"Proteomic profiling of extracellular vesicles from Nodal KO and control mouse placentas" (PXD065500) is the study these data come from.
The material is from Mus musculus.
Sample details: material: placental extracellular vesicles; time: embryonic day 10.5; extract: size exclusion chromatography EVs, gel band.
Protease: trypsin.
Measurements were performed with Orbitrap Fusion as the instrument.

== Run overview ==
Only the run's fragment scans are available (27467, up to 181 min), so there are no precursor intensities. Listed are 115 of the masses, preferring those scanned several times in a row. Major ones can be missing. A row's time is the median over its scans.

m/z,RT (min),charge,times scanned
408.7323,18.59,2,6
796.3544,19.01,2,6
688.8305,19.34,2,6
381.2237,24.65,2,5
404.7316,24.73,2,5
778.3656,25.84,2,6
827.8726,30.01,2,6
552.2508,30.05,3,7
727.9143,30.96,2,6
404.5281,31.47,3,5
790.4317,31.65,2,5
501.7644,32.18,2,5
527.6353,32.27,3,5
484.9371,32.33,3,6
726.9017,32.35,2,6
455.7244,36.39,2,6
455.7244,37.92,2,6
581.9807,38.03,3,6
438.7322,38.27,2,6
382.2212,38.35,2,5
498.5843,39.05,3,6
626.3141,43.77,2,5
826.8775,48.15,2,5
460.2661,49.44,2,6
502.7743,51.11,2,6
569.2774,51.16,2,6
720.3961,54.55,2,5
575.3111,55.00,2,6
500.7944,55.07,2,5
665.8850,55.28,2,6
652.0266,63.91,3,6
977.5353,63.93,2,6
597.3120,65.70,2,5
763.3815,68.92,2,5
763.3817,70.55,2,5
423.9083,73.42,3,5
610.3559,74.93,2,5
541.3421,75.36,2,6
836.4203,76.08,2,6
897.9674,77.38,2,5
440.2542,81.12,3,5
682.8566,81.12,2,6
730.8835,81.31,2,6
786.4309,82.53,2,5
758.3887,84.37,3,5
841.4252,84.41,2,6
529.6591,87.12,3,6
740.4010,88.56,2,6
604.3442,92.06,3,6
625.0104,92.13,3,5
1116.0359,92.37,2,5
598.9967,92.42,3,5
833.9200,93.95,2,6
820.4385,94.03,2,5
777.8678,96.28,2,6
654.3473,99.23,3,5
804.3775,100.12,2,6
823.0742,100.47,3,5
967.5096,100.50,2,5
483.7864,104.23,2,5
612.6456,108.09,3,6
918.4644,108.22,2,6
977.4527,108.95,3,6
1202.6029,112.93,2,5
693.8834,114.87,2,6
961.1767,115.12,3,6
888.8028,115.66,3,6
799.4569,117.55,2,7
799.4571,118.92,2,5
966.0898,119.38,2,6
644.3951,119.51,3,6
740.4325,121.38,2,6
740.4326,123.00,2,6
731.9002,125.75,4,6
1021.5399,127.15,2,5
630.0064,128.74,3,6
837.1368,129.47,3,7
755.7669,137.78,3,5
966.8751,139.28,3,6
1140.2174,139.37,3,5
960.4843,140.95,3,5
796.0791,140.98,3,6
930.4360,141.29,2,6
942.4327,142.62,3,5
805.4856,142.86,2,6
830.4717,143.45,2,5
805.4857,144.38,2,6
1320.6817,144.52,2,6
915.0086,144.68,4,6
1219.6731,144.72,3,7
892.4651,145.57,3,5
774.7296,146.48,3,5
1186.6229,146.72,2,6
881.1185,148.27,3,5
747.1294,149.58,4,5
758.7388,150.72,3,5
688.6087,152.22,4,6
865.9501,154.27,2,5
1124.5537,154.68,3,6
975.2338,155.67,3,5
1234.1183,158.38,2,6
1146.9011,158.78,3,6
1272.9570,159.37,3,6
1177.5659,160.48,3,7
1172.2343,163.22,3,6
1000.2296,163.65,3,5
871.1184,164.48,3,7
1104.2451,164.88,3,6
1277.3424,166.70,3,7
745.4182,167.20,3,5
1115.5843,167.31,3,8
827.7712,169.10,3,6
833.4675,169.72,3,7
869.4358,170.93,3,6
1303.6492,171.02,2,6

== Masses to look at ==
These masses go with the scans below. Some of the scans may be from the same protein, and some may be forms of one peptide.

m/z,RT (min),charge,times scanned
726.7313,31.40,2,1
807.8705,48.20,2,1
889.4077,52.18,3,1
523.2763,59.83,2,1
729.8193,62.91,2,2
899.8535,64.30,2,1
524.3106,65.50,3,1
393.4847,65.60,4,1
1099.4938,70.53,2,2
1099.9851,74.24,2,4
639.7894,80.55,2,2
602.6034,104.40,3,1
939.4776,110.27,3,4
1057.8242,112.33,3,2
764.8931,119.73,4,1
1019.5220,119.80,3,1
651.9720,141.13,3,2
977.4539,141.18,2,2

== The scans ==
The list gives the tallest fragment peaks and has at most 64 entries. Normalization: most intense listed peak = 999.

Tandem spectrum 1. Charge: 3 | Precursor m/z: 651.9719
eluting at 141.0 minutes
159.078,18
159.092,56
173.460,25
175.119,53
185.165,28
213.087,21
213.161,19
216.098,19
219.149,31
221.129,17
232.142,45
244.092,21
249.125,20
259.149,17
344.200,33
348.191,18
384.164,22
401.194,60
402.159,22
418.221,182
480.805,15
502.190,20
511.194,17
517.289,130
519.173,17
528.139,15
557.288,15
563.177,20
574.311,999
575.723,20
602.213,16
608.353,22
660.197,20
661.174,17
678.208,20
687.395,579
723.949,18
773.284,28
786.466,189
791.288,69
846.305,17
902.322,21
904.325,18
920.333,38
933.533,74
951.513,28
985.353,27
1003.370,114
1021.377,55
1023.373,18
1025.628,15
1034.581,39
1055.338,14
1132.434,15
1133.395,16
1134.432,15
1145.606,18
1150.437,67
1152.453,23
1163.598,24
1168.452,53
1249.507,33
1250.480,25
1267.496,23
Annotation: 175.12 y1 +R, 232.14 y2 +G, 418.22 y3 +W, 517.29 y4 +V, 259.15 y4++, 574.31 y5 +G, 687.40 y6 +L, 344.20 y6++, 786.47 y7 +V, 933.53 y8 +F, 1034.58 y9 +T, 159.08 b2 +GT, 402.16 b4 +NE, 563.18 b5 +C[+58.0055], 678.21 b6 +D, 791.29 b7 +I, 920.33 b8 +E, 1021.38 b9 +T, 1168.45 b10 +F, 401.19 y3-NH3, 557.29 y5-NH3, 1145.61 y10-H2O, 660.20 b6-H2O, 661.17 b6-NH3, 773.28 b7-H2O, 902.32 b8-H2O, 1003.37 b9-H2O, 1150.44 b10-H2O, 1249.51 b11-H2O, 1250.48 b11-NH3, 185.17 int VL-CO, 213.16 int VL, 216.10 int TN, 221.13 int TF-CO, 244.09 int NE, 249.13 int TF, 348.19 int TFV, 519.17 int EC[+58.0055]DI, 159.09 Imm-W
Potential peptides:
1. GTNEC[+58.0055]DIETFVLGVWGR, 90%
Protein: Tubulointerstitial nephritis antigen-like (Tinagl1, Q99JR5)

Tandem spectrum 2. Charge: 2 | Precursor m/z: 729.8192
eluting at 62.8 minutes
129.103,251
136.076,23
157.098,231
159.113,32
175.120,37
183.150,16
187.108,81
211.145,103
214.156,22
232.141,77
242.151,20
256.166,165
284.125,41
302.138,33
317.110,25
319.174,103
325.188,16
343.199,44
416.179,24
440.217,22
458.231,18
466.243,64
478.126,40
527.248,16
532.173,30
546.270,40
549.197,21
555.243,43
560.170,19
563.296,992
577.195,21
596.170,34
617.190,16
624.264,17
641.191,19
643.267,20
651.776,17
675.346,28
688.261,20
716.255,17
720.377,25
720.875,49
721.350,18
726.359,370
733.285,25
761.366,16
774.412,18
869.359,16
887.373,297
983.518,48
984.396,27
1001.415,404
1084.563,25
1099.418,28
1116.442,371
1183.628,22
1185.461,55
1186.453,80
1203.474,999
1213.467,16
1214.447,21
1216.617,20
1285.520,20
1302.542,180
Annotation: 175.12 y1 +R, 232.14 y2 +G, 319.17 y3 +S, 466.24 y4 +F, 563.30 y5 +P, 726.36 y6 +Y, 887.37 y7 +C[+58.0055], 1001.42 y8 +N, 1116.44 y9 +D, 1203.47 y10 +S, 1302.54 y11 +V, 651.78 y11++, 157.10 b2 +GV, 256.17 b3 +V, 343.20 b4 +S, 458.23 b5 +D, 733.29 b7 +NC[+58.0055], 546.27 y5-NH3, 869.36 y7-H2O, 984.40 y8-NH3, 1099.42 y9-NH3, 1185.46 y10-H2O, 1186.45 y10-NH3, 1285.52 y11-NH3, 643.27 y11-NH3++, 325.19 b4-H2O, 440.22 b5-H2O, 555.24 b6-NH3, 716.26 b7-NH3, 129.10 a2, 159.11 int VS-CO, 187.11 int VS, 284.13 int VSD-H2O, 302.14 int VSD, 317.11 int SDN, 416.18 int VSDN, 478.13 int SDNC[+58.0055], 136.08 Imm-Y
Potential peptides:
1. GVVSDNC[+58.0055]YPFSGR, 90%
Protein: Tubulointerstitial nephritis antigen-like (Tinagl1, Q99JR5)

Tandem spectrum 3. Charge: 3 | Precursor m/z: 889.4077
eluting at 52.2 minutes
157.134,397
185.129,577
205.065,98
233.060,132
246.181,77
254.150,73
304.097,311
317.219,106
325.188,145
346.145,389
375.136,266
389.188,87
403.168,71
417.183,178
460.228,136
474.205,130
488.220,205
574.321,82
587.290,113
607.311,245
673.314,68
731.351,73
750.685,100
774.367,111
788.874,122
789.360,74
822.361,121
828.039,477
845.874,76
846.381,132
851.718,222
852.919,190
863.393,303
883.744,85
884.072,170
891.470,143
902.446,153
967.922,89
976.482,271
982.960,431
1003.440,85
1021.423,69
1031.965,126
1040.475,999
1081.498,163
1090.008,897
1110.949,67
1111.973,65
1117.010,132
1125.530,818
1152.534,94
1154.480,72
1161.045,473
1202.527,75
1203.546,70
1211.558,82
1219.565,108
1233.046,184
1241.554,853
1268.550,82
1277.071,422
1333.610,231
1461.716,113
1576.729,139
Annotation: 246.18 y2 +VK, 317.22 y3 +A, 574.32 y5 +QE, 863.39 y7 +C[+58.0055]Q, 976.48 y8 +L, 1219.57 y10 +QD, 1461.72 y12 +KN, 731.35 y12++, 1576.73 y13 +D, 788.87 y13++, 852.92 y14++ +K, 1040.48 y17++ +DC[+58.0055]V, 1090.01 y18++ +V, 1125.53 y19++ +A, 1161.05 y20++ +A, 774.37 y20+++, 1241.55 y21++ +C[+58.0055], 828.04 y21+++, 1277.07 y22++ +A, 851.72 y22+++, 185.13 b2 +IA, 346.15 b3 +C[+58.0055], 417.18 b4 +A, 488.22 b5 +A, 587.29 b6 +V, 1333.61 b12, 845.87 b15++ +NQD, 846.38 y7-NH3, 1202.53 y10-NH3, 1031.97 y17-NH3++, 1081.50 y18-NH3++, 1117.01 y19-NH3++, 1152.53 y20-NH3++, 1233.05 y21-NH3++, 1268.55 y22-NH3++, 157.13 a2, 389.19 a4, 460.23 a5, 883.74 precursor-NH3+++, 205.07 int AC[+58.0055]-CO, 233.06 int AC[+58.0055], 304.10 int AC[+58.0055]A, 375.14 int AC[+58.0055]AA, 403.17 int LC[+58.0055]Q, 884.07 precursor-NH3+++ iso1, 1203.55 y10-NH3 iso1
Potential peptides:
1. IAC[+58.0055]AAVDC[+58.0055]VKDKNQDLC[+58.0055]QQEAVK, 90%
Protein: Protein disulfide-isomerase A5 (Pdia5, Q921X9)

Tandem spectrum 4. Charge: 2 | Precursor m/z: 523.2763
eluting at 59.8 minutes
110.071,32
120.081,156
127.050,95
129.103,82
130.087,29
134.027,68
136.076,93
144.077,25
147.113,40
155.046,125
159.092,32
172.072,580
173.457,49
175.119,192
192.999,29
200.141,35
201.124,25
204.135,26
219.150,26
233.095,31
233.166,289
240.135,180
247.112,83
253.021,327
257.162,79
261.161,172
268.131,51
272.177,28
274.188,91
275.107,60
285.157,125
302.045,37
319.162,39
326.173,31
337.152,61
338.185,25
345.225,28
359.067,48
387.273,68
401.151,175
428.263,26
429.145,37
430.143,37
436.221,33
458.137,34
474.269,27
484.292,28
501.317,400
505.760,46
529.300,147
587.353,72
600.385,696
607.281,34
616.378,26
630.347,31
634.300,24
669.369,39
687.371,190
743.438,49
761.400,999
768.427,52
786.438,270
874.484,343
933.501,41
Annotation: 175.12 y1 +R, 274.19 y2 +V, 387.27 y3 +L, 501.32 y4 +N, 600.39 y5 +V, 761.40 y6 +C[+58.0055], 874.48 y7 +L, 172.07 b2 +GN, 285.16 b3 +L, 484.29 y4-NH3, 155.05 b2-NH3, 268.13 b3-NH3, 429.15 b4-NH3, 144.08 a2, 257.16 a3, 247.11 int LC[+58.0055]-CO, 275.11 int LC[+58.0055]
Potential peptides:
1. GNLC[+58.0055]VNLVR, 90%
Protein: Complement C1q subcomponent subunit B (C1qb, P14106)

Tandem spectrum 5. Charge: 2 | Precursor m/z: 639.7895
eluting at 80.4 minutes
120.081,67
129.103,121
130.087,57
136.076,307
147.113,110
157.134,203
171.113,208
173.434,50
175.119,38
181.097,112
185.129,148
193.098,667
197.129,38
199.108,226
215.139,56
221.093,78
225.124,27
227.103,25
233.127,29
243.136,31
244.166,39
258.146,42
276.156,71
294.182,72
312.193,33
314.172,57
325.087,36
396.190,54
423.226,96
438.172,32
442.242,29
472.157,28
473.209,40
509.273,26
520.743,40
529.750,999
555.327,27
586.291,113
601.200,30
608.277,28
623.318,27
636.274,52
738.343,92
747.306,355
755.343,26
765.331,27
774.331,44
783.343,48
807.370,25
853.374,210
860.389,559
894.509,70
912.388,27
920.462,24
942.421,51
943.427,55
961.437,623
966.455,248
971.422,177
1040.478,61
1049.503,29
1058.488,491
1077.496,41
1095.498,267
Annotation: 147.11 y1 +K, 276.16 y2 +E, 423.23 y3 +F, 586.29 y4 +Y, 747.31 y5 +C[+58.0055], 860.39 y6 +I, 961.44 y7 +T, 1058.49 y8 +P, 529.75 y8++, 221.09 b2 +GY, 129.10 y1-H2O, 130.09 y1-NH3, 258.15 y2-H2O, 943.43 y7-H2O, 1040.48 y8-H2O, 520.74 y8-H2O++, 193.10 a2, 171.11 int PT-CO, 181.10 int PT-H2O, 197.13 int TI-H2O, 199.11 int PT, 215.14 int TI, 294.18 int PTI-H2O, 312.19 int PTI, 325.09 int C[+58.0055]Y, 438.17 int IC[+58.0055]Y, 472.16 int C[+58.0055]YF, 473.21 int PTIC[+58.0055], 601.20 int C[+58.0055]YFE, 636.27 int PTIC[+58.0055]Y, 783.34 int PTIC[+58.0055]YF, 120.08 Imm-F, 136.08 Imm-Y
Potential peptides:
1. GYPTIC[+58.0055]YFEK, 90%
Protein: Protein disulfide-isomerase A5 (Pdia5, Q921X9)

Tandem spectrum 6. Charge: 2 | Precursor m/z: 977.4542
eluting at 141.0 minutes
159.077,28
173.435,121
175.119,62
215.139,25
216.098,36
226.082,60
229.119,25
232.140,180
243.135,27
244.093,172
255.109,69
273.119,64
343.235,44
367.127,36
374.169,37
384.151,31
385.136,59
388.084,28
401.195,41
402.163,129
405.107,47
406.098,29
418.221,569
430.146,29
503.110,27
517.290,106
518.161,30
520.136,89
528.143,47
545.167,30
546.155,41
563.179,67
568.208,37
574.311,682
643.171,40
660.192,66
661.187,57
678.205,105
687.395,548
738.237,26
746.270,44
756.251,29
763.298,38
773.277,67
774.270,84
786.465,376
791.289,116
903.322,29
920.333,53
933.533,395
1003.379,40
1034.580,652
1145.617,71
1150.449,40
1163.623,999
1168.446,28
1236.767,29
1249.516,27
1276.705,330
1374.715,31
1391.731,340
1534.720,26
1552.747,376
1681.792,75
Same neutral mass as scan 1, at another charge and at about the same time. Shared peaks include scan 1's y2, y3, y4, y5, y6, y7, y8 and y9.
Annotation: 175.12 y1 +R, 232.14 y2 +G, 418.22 y3 +W, 517.29 y4 +V, 574.31 y5 +G, 687.40 y6 +L, 786.47 y7 +V, 933.53 y8 +F, 1034.58 y9 +T, 1163.62 y10 +E, 1276.71 y11 +I, 1391.73 y12 +D, 1552.75 y13 +C[+58.0055], 1681.79 y14 +E, 159.08 b2 +GT, 273.12 b3 +N, 402.16 b4 +E, 563.18 b5 +C[+58.0055], 678.21 b6 +D, 791.29 b7 +I, 920.33 b8 +E, 1168.45 b10 +TF, 401.20 y3-NH3, 1145.62 y10-H2O, 1374.72 y12-NH3, 255.11 b3-H2O, 384.15 b4-H2O, 385.14 b4-NH3, 545.17 b5-H2O, 546.16 b5-NH3, 660.19 b6-H2O, 773.28 b7-H2O, 774.27 b7-NH3, 1249.52 b11-H2O, 374.17 a4, 763.30 a7, 215.14 int IE-CO, 216.10 int TN, 226.08 int NE-H2O, 229.12 int DI, 243.14 int IE, 244.09 int NE, 388.08 int EC[+58.0055]D-H2O, 405.11 int NEC[+58.0055], 406.10 int EC[+58.0055]D, 520.14 int NEC[+58.0055]D, 661.19 b6-H2O iso1
Potential peptides:
1. GTNEC[+58.0055]DIETFVLGVWGR, 90%
Protein: Tubulointerstitial nephritis antigen-like (Tinagl1, Q99JR5)

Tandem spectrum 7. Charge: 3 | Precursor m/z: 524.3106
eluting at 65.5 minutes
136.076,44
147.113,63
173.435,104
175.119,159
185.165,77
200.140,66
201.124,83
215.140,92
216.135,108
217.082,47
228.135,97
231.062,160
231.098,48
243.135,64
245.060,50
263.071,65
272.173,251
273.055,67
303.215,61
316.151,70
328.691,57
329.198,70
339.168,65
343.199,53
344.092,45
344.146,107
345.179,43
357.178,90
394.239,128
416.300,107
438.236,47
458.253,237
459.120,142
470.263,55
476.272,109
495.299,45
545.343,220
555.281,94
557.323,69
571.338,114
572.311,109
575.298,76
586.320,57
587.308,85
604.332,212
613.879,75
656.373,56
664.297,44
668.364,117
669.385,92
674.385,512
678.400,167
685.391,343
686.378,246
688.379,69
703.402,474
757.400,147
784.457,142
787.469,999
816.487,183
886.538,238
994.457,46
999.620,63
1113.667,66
Annotation: 175.12 y1 +R, 303.22 y2 +K, 416.30 y3 +I, 545.34 y4 +E, 674.39 y5 +E, 787.47 y6 +L, 394.24 y6++, 886.54 y7 +V, 999.62 y8 +L, 1113.67 y9 +N, 613.88 y10++ +L, 678.40 y11++ +E, 495.30 y12+++ +K, 216.14 b2 +SK, 345.18 b3 +E, 572.31 b5 +LN, 685.39 b6 +L, 343.20 b6++, 784.46 b7 +V, 200.14 y3-NH3++, 656.37 y5-H2O, 328.69 y5-H2O++, 555.28 b5-NH3, 668.36 b6-NH3, 215.14 int EL-CO, 228.14 int LN, 243.14 int EL, 339.17 int ELN-H2O, 357.18 int ELN, 470.26 int ELNL
Potential peptides:
1. SKELNLVLEEIKR, 99%
Protein: Alpha-1,3-mannosyl-glycoprotein 4-beta-N-acetylglucosaminyltransferase B (Mgat4b, Q812F8)

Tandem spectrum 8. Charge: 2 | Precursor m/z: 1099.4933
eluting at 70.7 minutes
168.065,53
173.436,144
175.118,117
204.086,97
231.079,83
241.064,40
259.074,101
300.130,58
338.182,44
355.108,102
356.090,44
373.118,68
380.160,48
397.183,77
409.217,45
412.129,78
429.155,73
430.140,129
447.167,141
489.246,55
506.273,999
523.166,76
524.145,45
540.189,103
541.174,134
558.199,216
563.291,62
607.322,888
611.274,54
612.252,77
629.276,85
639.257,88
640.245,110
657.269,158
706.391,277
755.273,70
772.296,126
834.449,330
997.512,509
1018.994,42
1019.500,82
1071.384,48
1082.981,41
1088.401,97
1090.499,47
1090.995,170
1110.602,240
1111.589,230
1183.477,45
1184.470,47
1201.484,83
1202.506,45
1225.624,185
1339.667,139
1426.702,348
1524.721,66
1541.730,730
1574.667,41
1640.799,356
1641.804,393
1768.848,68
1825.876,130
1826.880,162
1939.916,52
Annotation: 175.12 y1 +R, 338.18 y2 +Y, 409.22 y3 +A, 506.27 y4 +P, 607.32 y5 +T, 706.39 y6 +V, 834.45 y7 +Q, 997.51 y8 +Y, 1110.60 y9 +I, 1225.62 y10 +D, 1339.67 y11 +N, 1426.70 y12 +S, 1541.73 y13 +D, 1640.80 y14 +V, 1768.85 y15 +Q, 1825.88 y16 +G, 1939.92 y17 +N, 1018.99 y18++ +P, 259.07 b2 +C[+58.0055]P, 373.12 b3 +N, 430.14 b4 +G, 558.20 b5 +Q, 657.27 b6 +V, 772.30 b7 +D, 1088.40 b10 +SND, 1201.48 b11 +I, 489.25 y4-NH3, 241.06 b2-H2O, 355.11 b3-H2O, 356.09 b3-NH3, 412.13 b4-H2O, 540.19 b5-H2O, 541.17 b5-NH3, 639.26 b6-H2O, 640.25 b6-NH3, 755.27 b7-NH3, 1183.48 b11-H2O, 231.08 a2, 629.28 a6, 1090.50 precursor-H2O++, 1091.00 precursor-NH3++, 300.13 int NGQ, 397.18 int PNGQ, 611.27 int PNGQVD, 1019.50 y18++ iso1, 1111.59 y9 iso1, 1184.47 b11-H2O iso1, 1202.51 b11 iso1, 1641.80 y14 iso1, 1826.88 y16 iso1
Potential peptides:
1. C[+58.0055]PNGQVDSNDIYQVTPAYR, 90%
Protein: Tubulointerstitial nephritis antigen-like (Tinagl1, Q99JR5)

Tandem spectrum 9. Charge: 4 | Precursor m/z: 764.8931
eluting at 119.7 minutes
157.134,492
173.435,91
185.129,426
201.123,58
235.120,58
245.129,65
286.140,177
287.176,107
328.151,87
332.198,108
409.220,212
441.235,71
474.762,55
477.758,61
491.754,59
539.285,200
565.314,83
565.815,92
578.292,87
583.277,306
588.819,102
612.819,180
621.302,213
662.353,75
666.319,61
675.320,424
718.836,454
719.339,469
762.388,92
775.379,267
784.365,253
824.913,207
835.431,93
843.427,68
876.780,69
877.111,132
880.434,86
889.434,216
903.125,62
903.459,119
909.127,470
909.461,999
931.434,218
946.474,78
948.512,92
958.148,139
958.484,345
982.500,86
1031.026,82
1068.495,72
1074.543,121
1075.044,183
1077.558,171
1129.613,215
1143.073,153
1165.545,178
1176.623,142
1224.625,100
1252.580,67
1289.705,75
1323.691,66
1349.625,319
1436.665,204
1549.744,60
Annotation: 409.22 y3 +FSR, 621.30 y5 +PD, 784.37 y6 +Y, 931.43 y7 +F, 1068.50 y8 +H, 1165.55 y9 +P, 583.28 y9++, 1252.58 y10 +S, 1349.63 y11 +P, 675.32 y11++, 1436.67 y12 +S, 718.84 y12++, 1549.74 y13 +I, 775.38 y13++, 824.91 y14++ +V, 889.43 y15++ +E, 1031.03 y18++ +GLL, 1074.54 y19++ +S, 1143.07 y20++ +H, 762.39 y20+++, 876.78 y23+++ +TEI, 909.13 y24+++ +P, 958.15 y25+++ +F, 185.13 b2 +AL, 332.20 b3 +F, 666.32 y11-H2O++, 880.43 y15-H2O++, 157.13 a2, 201.12 int IS, 235.12 int PH, 245.13 int FP, 328.15 int PTE, 441.24 int PTEI, 578.29 int PTEIH, 719.34 y12++ iso1, 877.11 y23+++ iso1, 909.46 y24+++ iso1, 958.48 y25+++ iso1, 1075.04 y19++ iso1
Potential peptides:
1. ALFPTEIHSGLLEVISPSPHFYPDFSR, 99%
Protein: Alpha-1,3-mannosyl-glycoprotein 4-beta-N-acetylglucosaminyltransferase B (Mgat4b, Q812F8)

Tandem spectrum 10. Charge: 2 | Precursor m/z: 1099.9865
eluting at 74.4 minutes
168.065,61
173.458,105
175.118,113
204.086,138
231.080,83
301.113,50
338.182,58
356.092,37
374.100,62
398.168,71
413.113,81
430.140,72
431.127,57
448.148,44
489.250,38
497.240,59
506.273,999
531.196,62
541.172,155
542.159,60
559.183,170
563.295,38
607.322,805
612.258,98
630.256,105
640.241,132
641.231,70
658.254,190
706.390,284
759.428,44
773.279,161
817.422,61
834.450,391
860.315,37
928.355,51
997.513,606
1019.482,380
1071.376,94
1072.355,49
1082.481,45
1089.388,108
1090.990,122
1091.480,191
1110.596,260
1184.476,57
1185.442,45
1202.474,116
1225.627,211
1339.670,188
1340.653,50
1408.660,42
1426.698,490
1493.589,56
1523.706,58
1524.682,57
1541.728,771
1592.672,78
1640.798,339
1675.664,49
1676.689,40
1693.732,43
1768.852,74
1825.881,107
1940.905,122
Compared with scan 8, the neutral mass is about 0.99 Da heavier. Shared peaks include that scan's y9, y10, y11, y12, y13, y14, y15 and y16. Shifted by that mass: scan 8's b3 to 374.10, b4 to 431.13, b5 to 559.18, b6 to 658.25, b7 to 773.28.
Annotation: 175.12 y1 +R, 338.18 y2 +Y, 506.27 y4 +PA, 607.32 y5 +T, 706.39 y6 +V, 834.45 y7 +Q, 997.51 y8 +Y, 1110.60 y9 +I, 1225.63 y10 +D, 1339.67 y11 +N, 1426.70 y12 +S, 1541.73 y13 +D, 1640.80 y14 +V, 1768.85 y15 +Q, 1825.88 y16 +G, 1940.91 y17 +N[+0.9840], 1019.48 y18++ +P, 374.10 b3 +C[+58.0055]PN[+0.9840], 431.13 b4 +G, 559.18 b5 +Q, 658.25 b6 +V, 773.28 b7 +D, 860.32 b8 +S, 1089.39 b10 +ND, 1202.47 b11 +I, 1493.59 b13 +YQ, 1592.67 b14 +V, 489.25 y4-NH3, 817.42 y7-NH3, 1523.71 y13-H2O, 356.09 b3-H2O, 413.11 b4-H2O, 541.17 b5-H2O, 542.16 b5-NH3, 640.24 b6-H2O, 641.23 b6-NH3, 1071.38 b10-H2O, 1072.36 b10-NH3, 1185.44 b11-NH3, 1676.69 b15-NH3, 231.08 a2, 531.20 a5, 630.26 a6, 1090.99 precursor-H2O++, 1091.48 precursor-NH3++, 301.11 int N[+0.9840]GQ, 398.17 int PN[+0.9840]GQ, 497.24 int PN[+0.9840]GQV, 612.26 int PN[+0.9840]GQVD, 1340.65 y11 iso1
Potential peptides:
1. C[+58.0055]PN[+0.9840]GQVDSNDIYQVTPAYR, 90%
Protein: Tubulointerstitial nephritis antigen-like (Tinagl1, Q99JR5)

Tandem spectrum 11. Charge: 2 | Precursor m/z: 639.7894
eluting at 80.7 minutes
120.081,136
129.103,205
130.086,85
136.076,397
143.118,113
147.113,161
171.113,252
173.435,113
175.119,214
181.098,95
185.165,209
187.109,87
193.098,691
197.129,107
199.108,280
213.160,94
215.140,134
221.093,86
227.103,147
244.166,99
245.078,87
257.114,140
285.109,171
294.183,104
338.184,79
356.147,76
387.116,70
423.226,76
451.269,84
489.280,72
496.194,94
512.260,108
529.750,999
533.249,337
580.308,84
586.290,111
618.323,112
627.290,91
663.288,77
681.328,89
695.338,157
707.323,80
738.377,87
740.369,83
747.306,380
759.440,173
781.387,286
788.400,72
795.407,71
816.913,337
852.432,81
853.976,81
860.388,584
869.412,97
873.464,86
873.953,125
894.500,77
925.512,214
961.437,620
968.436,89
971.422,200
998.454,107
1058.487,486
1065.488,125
The same precursor as scan 5 and at about the same time. Shared peaks include scan 5's y1, y3, y4, y5, y6, y7, y8 and y8++.
Annotation: 147.11 y1 +K, 423.23 y3 +FE, 586.29 y4 +Y, 747.31 y5 +C[+58.0055], 860.39 y6 +I, 961.44 y7 +T, 1058.49 y8 +P, 529.75 y8++, 221.09 b2 +GY, 129.10 y1-H2O, 130.09 y1-NH3, 193.10 a2, 171.11 int PT-CO, 181.10 int PT-H2O, 197.13 int TI-H2O, 199.11 int PT, 215.14 int TI, 120.08 Imm-F, 136.08 Imm-Y
Potential peptides:
1. GYPTIC[+58.0055]YFEK, 90%
Protein: Protein disulfide-isomerase A5 (Pdia5, Q921X9)

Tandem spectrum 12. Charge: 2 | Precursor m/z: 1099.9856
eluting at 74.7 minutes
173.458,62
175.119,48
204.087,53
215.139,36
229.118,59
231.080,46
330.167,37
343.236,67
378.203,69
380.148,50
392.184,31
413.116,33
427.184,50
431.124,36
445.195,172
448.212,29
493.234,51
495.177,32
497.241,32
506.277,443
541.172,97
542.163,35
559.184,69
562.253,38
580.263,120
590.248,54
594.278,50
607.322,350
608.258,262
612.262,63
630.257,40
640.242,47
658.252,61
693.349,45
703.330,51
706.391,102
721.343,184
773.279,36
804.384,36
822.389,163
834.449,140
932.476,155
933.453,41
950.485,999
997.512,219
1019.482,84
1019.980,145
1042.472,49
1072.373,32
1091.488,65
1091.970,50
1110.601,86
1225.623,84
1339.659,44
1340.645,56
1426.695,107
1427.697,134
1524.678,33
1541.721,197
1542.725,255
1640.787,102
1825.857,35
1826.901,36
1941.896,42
Same precursor as scan 10 and at about the same time. Recurring here: scan 10's y9, y10, y11, y12, y13, y14, y16 and y18++.
Annotation: 175.12 y1 +R, 506.28 y4 +PAY, 607.32 y5 +T, 706.39 y6 +V, 834.45 y7 +Q, 997.51 y8 +Y, 1110.60 y9 +I, 1225.62 y10 +D, 1339.66 y11 +N, 1426.70 y12 +S, 1541.72 y13 +D, 1640.79 y14 +V, 1825.86 y16 +GQ, 1019.48 y18++ +PN[+0.9840], 431.12 b4, 559.18 b5 +Q, 658.25 b6 +V, 773.28 b7 +D, 413.12 b4-H2O, 541.17 b5-H2O, 542.16 b5-NH3, 640.24 b6-H2O, 231.08 a2, 630.26 a6, 1091.49 precursor-NH3++, 229.12 int DI, 392.18 int DIY, 497.24 int PN[+0.9840]GQV, 612.26 int PN[+0.9840]GQVD, 1019.98 y18++ iso1, 1340.65 y11 iso1, 1427.70 y12 iso1, 1542.73 y13 iso1
Potential peptides:
1. C[+58.0055]PN[+0.9840]GQVDSNDIYQVTPAYR, 90%
Protein: Tubulointerstitial nephritis antigen-like (Tinagl1, Q99JR5)

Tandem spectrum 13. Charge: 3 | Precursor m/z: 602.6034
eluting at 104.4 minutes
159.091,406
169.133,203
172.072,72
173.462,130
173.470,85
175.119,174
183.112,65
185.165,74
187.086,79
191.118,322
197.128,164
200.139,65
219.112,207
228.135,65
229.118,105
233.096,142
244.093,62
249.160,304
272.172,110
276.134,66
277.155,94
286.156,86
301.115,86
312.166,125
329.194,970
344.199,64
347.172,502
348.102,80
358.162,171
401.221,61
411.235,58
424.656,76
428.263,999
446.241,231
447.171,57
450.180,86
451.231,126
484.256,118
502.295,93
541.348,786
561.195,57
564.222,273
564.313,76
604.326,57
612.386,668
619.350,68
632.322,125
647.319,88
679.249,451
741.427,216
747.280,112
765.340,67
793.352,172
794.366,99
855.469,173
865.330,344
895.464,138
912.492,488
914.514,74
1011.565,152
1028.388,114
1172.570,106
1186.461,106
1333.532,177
Annotation: 175.12 y1 +R, 450.18 y3 +C[+58.0055]N, 564.22 y4 +N, 679.25 y5 +D, 865.33 y6 +W, 1028.39 y7 +Y, 1186.46 y9 +GT, 1333.53 y10 +F, 765.34 y12++ +PV, 277.16 b2 +IY, 424.66 y6-NH3++, 249.16 a2, 344.20 int PVF, 401.22 int PVFG, 159.09 Imm-W
Potential peptides:
1. IYPVFGTYWDNC[+58.0055]NR, 90%
Protein: Tubulointerstitial nephritis antigen-like (Tinagl1, Q99JR5)

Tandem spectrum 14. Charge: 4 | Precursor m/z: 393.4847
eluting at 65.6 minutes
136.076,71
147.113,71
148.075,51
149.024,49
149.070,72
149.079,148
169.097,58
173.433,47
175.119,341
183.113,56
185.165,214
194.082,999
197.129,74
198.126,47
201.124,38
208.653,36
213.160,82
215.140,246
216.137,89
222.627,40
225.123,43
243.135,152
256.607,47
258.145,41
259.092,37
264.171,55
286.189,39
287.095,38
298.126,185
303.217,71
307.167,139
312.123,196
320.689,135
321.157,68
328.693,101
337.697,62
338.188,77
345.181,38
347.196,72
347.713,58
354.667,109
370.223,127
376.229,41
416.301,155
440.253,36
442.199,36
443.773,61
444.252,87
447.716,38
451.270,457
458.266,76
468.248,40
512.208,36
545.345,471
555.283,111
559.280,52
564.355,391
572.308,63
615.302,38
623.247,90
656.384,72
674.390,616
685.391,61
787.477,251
The same neutral mass as scan 7, in a different charge state and at about the same time. The peaks in common include scan 7's b5, b6, y1, y2, y3, y4, y5 and y6.
Annotation: 175.12 y1 +R, 303.22 y2 +K, 416.30 y3 +I, 208.65 y3++, 545.35 y4 +E, 674.39 y5 +E, 337.70 y5++, 787.48 y6 +L, 443.77 y7++ +V, 216.14 b2 +SK, 345.18 b3 +E, 458.27 b4 +L, 572.31 b5 +N, 685.39 b6 +L, 286.19 y2-NH3, 264.17 y4-H2O++, 656.38 y5-H2O, 328.69 y5-H2O++, 198.13 b2-H2O, 440.25 b4-H2O, 555.28 b5-NH3
Potential peptides:
1. SKELNLVLEEIKR, 99%
Protein: Alpha-1,3-mannosyl-glycoprotein 4-beta-N-acetylglucosaminyltransferase B (Mgat4b, Q812F8)

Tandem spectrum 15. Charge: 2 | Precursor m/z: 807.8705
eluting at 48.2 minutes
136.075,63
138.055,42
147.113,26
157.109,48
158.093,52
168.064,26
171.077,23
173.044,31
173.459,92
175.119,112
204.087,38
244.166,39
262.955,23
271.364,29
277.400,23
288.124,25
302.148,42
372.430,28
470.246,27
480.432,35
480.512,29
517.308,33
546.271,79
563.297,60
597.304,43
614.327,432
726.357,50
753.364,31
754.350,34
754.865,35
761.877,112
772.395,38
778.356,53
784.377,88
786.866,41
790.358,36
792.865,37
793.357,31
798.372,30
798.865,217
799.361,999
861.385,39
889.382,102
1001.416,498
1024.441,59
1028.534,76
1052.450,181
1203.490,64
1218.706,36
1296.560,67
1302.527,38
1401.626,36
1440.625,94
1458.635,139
Compared with scan 2, the neutral mass is about 156.10 Da heavier. Shared peaks include scan 2's y1, y5, y6, y8, y10 and y11. Shifted by that mass: scan 2's b5 to 614.33 (b6 here), b7 to 889.38 (b8 here).
Annotation: 175.12 y1 +R, 563.30 y5, 726.36 y6 +Y, 1001.42 y8 +NC[+58.0055], 1203.49 y10 +SD, 1302.53 y11 +V, 1401.63 y12 +V, 1458.64 y13 +G, 614.33 b6, 889.38 b8 +NC[+58.0055], 1052.45 b9 +Y, 1296.56 b11 +PF, 1440.63 b13 +SG, 157.11 y1-H2O, 158.09 y1-NH3, 302.15 y3-NH3, 546.27 y5-NH3, 597.30 b6-NH3, 861.39 a8, 1024.44 a9, 798.87 precursor-H2O++, 799.36 precursor-NH3++, 136.08 Imm-Y
Potential peptides:
1. RGVVSDNC[+58.0055]YPFSGR, 90%
Protein: Tubulointerstitial nephritis antigen-like (Tinagl1, Q99JR5)

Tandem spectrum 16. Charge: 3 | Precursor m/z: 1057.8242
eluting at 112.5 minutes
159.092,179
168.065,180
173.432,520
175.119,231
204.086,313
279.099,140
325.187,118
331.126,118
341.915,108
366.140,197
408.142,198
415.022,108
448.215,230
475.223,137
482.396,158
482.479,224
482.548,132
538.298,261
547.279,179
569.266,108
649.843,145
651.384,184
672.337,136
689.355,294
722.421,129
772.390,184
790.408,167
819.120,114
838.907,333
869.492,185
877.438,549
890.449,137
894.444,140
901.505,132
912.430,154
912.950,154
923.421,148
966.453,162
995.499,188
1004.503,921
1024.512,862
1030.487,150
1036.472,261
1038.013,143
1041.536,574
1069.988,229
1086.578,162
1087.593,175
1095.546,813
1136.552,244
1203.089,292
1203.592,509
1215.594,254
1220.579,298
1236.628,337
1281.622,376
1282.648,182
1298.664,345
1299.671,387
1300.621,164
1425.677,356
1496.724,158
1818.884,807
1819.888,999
Annotation: 175.12 y1 +R, 448.22 y4 +ASD, 547.28 y5 +V, 689.36 y7 +AA, 790.41 y8 +T, 877.44 y9 +S, 1024.51 y10 +F, 1095.55 y11 +A, 1281.62 y12 +W, 1425.68 y14 +GS, 1496.72 y15 +A, 1036.47 y20++, 890.45 b7, 1215.59 b10 +PLD, 672.34 b11++ +Q, 772.39 y8-H2O, 325.19 int PNL, 159.09 Imm-W
Potential peptides:
1. WPNLIHEPLDQGNC[+58.0055]AGSWAFSTAAVASDR, 90%
Protein: Tubulointerstitial nephritis antigen-like (Tinagl1, Q99JR5)

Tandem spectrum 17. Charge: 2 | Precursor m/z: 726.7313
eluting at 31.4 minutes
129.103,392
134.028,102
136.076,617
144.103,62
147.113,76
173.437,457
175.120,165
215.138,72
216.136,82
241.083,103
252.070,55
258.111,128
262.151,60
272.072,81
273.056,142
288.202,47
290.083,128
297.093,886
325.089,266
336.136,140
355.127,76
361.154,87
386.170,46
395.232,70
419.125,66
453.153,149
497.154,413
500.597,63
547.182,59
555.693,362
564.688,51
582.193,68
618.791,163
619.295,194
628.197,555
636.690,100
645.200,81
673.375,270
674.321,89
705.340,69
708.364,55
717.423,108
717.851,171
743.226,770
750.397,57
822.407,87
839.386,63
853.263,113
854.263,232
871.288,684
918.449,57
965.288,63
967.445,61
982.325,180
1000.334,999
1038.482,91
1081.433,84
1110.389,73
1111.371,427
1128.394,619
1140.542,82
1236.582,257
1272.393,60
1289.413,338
Annotation: 175.12 y1 +R, 336.14 y2 +C[+58.0055], 497.15 y3 +C[+58.0055], 628.20 y4 +M, 743.23 y5 +D, 871.29 y6 +Q, 1000.33 y7 +E, 1128.39 y8 +Q, 564.69 y8++, 1289.41 y9 +C[+58.0055], 645.20 y9++, 325.09 b2 +YC[+58.0055], 453.15 b3 +Q, 582.19 b4 +E, 853.26 y6-H2O, 854.26 y6-NH3, 982.33 y7-H2O, 1110.39 y8-H2O, 1111.37 y8-NH3, 555.69 y8-H2O++, 1272.39 y9-NH3, 636.69 y9-NH3++, 297.09 a2, 258.11 int QE, 290.08 int C[+58.0055]Q, 386.17 int QEQ, 419.13 int C[+58.0055]QE, 547.18 int C[+58.0055]QEQ, 136.08 Imm-Y
Potential peptides:
1. YC[+58.0055]QEQDMC[+58.0055]C[+58.0055]R, 90%
Protein: Tubulointerstitial nephritis antigen-like (Tinagl1, Q99JR5)

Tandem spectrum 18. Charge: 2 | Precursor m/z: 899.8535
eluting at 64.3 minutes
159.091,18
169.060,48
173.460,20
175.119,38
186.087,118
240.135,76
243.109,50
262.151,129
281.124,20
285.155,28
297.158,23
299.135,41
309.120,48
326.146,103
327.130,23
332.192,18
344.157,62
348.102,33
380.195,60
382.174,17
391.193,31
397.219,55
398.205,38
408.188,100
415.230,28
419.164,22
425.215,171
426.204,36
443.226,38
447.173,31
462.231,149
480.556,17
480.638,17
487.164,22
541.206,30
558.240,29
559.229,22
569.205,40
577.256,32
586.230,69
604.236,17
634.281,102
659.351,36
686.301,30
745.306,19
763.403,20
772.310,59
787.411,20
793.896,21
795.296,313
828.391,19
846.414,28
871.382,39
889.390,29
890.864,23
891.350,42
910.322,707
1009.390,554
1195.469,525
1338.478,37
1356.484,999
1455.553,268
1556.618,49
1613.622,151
Annotation: 175.12 y1 +R, 262.15 y2 +S, 391.19 y3 +E, 462.23 y4 +A, 577.26 y5 +D, 634.28 y6 +G, 795.30 y7 +C[+58.0055], 910.32 y8 +D, 1009.39 y9 +V, 1195.47 y10 +W, 1356.48 y11 +C[+58.0055], 1455.55 y12 +V, 1613.62 y14 +GT, 186.09 b2 +GQ, 243.11 b3 +G, 344.16 b4 +T, 443.23 b5 +V, 604.24 b6 +C[+58.0055], 889.39 b8 +WV, 1338.48 y11-H2O, 169.06 b2-NH3, 326.15 b4-H2O, 327.13 b4-NH3, 425.22 b5-H2O, 586.23 b6-H2O, 772.31 b7-H2O, 871.38 b8-H2O, 415.23 a5, 891.35 precursor-NH3++, 348.10 int C[+58.0055]W, 419.16 int GTVC[+58.0055], 447.17 int VC[+58.0055]W, 159.09 Imm-W
Potential peptides:
1. GQGTVC[+58.0055]WVDC[+58.0055]GDAESR, 90%
Protein: Protein disulfide-isomerase A5 (Pdia5, Q921X9)

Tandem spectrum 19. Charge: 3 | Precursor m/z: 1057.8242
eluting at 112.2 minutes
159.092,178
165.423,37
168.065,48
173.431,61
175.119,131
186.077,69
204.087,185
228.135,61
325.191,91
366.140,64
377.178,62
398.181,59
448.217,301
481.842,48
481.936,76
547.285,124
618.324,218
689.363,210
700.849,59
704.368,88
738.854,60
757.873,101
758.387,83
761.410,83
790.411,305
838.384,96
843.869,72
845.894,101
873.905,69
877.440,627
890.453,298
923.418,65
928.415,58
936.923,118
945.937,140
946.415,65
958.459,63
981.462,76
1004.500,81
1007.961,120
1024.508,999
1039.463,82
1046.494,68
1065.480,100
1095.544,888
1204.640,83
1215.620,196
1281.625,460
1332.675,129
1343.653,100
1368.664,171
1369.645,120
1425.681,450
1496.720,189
The same precursor as scan 16 and at about the same time. Recurring here: that scan's y7, y8, y9, y10, y11, y12, y14 and y15.
Annotation: 175.12 y1 +R, 377.18 y3 +SD, 448.22 y4 +A, 547.29 y5 +V, 618.32 y6 +A, 689.36 y7 +A, 790.41 y8 +T, 877.44 y9 +S, 1024.51 y10 +F, 1095.54 y11 +A, 1281.63 y12 +W, 1368.66 y13 +S, 1425.68 y14 +G, 1496.72 y15 +A, 398.18 b3 +WPN, 761.41 b6 +LIH, 890.45 b7 +E, 1215.62 b10 +PLD, 700.85 b12++ +QG, 757.87 b13++ +N, 838.38 b14++ +C[+58.0055], 873.91 b15++ +A, 945.94 b17++ +GS, 936.92 b17-H2O++, 1065.48 b19-H2O++, 228.14 int NL, 325.19 int PNL, 704.37 int PNLIHE, 159.09 Imm-W, 758.39 b13++ iso1, 1369.65 y13 iso1
Potential peptides:
1. WPNLIHEPLDQGNC[+58.0055]AGSWAFSTAAVASDR, 90%
Protein: Tubulointerstitial nephritis antigen-like (Tinagl1, Q99JR5)

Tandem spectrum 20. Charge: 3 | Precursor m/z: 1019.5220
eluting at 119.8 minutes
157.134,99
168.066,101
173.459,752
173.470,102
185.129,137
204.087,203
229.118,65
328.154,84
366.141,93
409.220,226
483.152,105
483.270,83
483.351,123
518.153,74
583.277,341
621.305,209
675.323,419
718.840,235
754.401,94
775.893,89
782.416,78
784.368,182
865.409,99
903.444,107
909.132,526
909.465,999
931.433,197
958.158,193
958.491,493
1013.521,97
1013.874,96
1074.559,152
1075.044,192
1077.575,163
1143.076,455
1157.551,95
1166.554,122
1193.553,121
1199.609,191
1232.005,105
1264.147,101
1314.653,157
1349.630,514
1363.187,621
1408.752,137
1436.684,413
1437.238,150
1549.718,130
The same neutral mass as scan 9, at another charge and at about the same time. Recurring here: that scan's y11++, y12, y12++, y13, y19++, y20++, y24+++ and y25+++.
Annotation: 409.22 y3 +FSR, 621.31 y5 +PD, 784.37 y6 +Y, 931.43 y7 +F, 583.28 y9++ +PH, 1349.63 y11 +PS, 675.32 y11++, 1436.68 y12 +S, 718.84 y12++, 1549.72 y13 +I, 1074.56 y19++, 1143.08 y20++ +H, 1199.61 y21++ +I, 1264.15 y22++ +E, 1314.65 y23++ +T, 1363.19 y24++ +P, 909.13 y24+++, 958.16 y25+++ +F, 185.13 b2 +AL, 909.47 b8, 1408.75 b13, 754.40 b14++ +V, 157.13 a2, 1013.52 precursor-H2O+++, 1013.87 precursor-NH3+++, 229.12 int EV, 328.15 int PTE, 958.49 y25+++ iso1, 1075.04 y19++ iso1
Potential peptides:
1. ALFPTEIHSGLLEVISPSPHFYPDFSR, 99%
Protein: Alpha-1,3-mannosyl-glycoprotein 4-beta-N-acetylglucosaminyltransferase B (Mgat4b, Q812F8)

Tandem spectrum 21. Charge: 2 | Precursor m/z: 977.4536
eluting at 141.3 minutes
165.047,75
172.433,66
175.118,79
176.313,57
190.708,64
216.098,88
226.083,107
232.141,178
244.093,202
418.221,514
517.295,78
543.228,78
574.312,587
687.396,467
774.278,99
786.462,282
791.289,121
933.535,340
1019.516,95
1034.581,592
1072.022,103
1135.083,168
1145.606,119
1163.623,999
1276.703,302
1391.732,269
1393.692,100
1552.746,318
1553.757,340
Same precursor as scan 6 and at about the same time. Shared peaks include scan 6's y6, y7, y8, y9, y10, y11, y12 and y13.
Annotation: 175.12 y1 +R, 232.14 y2 +G, 418.22 y3 +W, 517.30 y4 +V, 574.31 y5 +G, 687.40 y6 +L, 786.46 y7 +V, 933.54 y8 +F, 1034.58 y9 +T, 1163.62 y10 +E, 1276.70 y11 +I, 1391.73 y12 +D, 1552.75 y13 +C[+58.0055], 791.29 b7, 1145.61 y10-H2O, 216.10 int TN, 226.08 int NE-H2O, 244.09 int NE, 1553.76 y13 iso1
Potential peptides:
1. GTNEC[+58.0055]DIETFVLGVWGR, 90%
Protein: Tubulointerstitial nephritis antigen-like (Tinagl1, Q99JR5)

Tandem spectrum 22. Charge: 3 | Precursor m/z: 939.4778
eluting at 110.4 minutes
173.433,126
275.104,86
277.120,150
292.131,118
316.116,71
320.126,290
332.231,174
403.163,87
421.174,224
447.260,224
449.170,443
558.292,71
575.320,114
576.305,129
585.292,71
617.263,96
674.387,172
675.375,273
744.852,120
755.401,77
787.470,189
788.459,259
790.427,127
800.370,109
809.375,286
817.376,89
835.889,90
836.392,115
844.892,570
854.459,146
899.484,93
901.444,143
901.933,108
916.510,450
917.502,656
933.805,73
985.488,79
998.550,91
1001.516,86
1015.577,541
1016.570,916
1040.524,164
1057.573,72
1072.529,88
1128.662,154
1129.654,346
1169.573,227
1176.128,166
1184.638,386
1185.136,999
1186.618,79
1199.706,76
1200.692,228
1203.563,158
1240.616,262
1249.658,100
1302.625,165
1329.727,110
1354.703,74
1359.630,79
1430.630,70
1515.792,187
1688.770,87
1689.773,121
Annotation: none
Potential peptides: not identified

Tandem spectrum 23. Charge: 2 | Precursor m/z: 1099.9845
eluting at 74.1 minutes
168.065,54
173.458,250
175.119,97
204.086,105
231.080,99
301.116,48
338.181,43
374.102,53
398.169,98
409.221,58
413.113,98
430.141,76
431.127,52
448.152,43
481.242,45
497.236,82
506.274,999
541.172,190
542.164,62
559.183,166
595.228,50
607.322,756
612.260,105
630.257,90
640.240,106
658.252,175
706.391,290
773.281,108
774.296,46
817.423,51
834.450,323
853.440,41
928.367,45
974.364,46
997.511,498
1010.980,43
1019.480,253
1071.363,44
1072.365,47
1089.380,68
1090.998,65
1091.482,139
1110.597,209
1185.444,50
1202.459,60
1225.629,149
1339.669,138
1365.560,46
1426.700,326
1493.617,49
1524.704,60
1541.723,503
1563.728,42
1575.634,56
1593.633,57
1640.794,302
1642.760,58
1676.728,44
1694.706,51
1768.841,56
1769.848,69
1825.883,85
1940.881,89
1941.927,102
Same precursor as scan 12. Recurring here: scan 12's y9, y10, y11, y12, y13, y14, y16 and y18++.
Annotation: 175.12 y1 +R, 338.18 y2 +Y, 409.22 y3 +A, 506.27 y4 +P, 607.32 y5 +T, 706.39 y6 +V, 834.45 y7 +Q, 997.51 y8 +Y, 1110.60 y9 +I, 1225.63 y10 +D, 1339.67 y11 +N, 1426.70 y12 +S, 1541.72 y13 +D, 1640.79 y14 +V, 1768.84 y15 +Q, 1825.88 y16 +G, 1940.88 y17 +N[+0.9840], 1019.48 y18++ +P, 374.10 b3 +C[+58.0055]PN[+0.9840], 431.13 b4 +G, 559.18 b5 +Q, 658.25 b6 +V, 773.28 b7 +D, 974.36 b9 +SN, 1089.38 b10 +D, 1202.46 b11 +I, 817.42 y7-NH3, 1524.70 y13-NH3, 1010.98 y18-NH3++, 413.11 b4-H2O, 541.17 b5-H2O, 542.16 b5-NH3, 640.24 b6-H2O, 1071.36 b10-H2O, 1072.37 b10-NH3, 1185.44 b11-NH3, 1575.63 b14-NH3, 231.08 a2, 630.26 a6, 1091.00 precursor-H2O++, 1091.48 precursor-NH3++, 301.12 int N[+0.9840]GQ, 398.17 int PN[+0.9840]GQ, 497.24 int PN[+0.9840]GQV, 612.26 int PN[+0.9840]GQVD, 774.30 b7 iso1, 1769.85 y15 iso1
Potential peptides:
1. C[+58.0055]PN[+0.9840]GQVDSNDIYQVTPAYR, 90%
Protein: Tubulointerstitial nephritis antigen-like (Tinagl1, Q99JR5)

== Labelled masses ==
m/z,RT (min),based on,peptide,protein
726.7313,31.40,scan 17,YC[+58.0055]QEQDMC[+58.0055]C[+58.0055]R,Tinagl1
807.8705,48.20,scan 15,RGVVSDNC[+58.0055]YPFSGR,Tinagl1
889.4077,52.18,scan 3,IAC[+58.0055]AAVDC[+58.0055]VKDKNQDLC[+58.0055]QQEAVK,Pdia5
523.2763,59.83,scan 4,GNLC[+58.0055]VNLVR,C1qb
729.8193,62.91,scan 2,GVVSDNC[+58.0055]YPFSGR,Tinagl1
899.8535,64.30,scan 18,GQGTVC[+58.0055]WVDC[+58.0055]GDAESR,Pdia5
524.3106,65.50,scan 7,SKELNLVLEEIKR,Mgat4b
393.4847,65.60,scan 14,SKELNLVLEEIKR,Mgat4b
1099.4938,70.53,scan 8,C[+58.0055]PNGQVDSNDIYQVTPAYR,Tinagl1
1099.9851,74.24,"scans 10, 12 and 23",C[+58.0055]PN[+0.9840]GQVDSNDIYQVTPAYR,Tinagl1
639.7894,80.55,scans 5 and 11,GYPTIC[+58.0055]YFEK,Pdia5
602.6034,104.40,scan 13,IYPVFGTYWDNC[+58.0055]NR,Tinagl1
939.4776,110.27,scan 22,unknown,-
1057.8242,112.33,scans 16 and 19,WPNLIHEPLDQGNC[+58.0055]AGSWAFSTAAVASDR,Tinagl1
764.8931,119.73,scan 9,ALFPTEIHSGLLEVISPSPHFYPDFSR,Mgat4b
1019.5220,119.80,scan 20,ALFPTEIHSGLLEVISPSPHFYPDFSR,Mgat4b
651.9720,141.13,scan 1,GTNEC[+58.0055]DIETFVLGVWGR,Tinagl1
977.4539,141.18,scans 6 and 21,GTNEC[+58.0055]DIETFVLGVWGR,Tinagl1

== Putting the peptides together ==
- Scans 1, 2, 6, 8, 10, 12, 13, 15, 16, 17, 19, 21 and 23: 7 peptides of Tubulointerstitial nephritis antigen-like (Tinagl1, Q99JR5). These scans cover residues 46-55, 110-123, 212-240, 284-297, 326-344 and 441-457 of its 466 residues.
- Scans 3, 5, 11 and 18: 3 peptides of Protein disulfide-isomerase A5 (Pdia5, Q921X9). These scans cover residues 74-89, 224-233 and 447-469 of its 517 residues.
- Scans 7, 9, 14 and 20: 2 peptides of Alpha-1,3-mannosyl-glycoprotein 4-beta-N-acetylglucosaminyltransferase B (Mgat4b, Q812F8). These scans cover residues 61-73 and 201-227 of its 548 residues.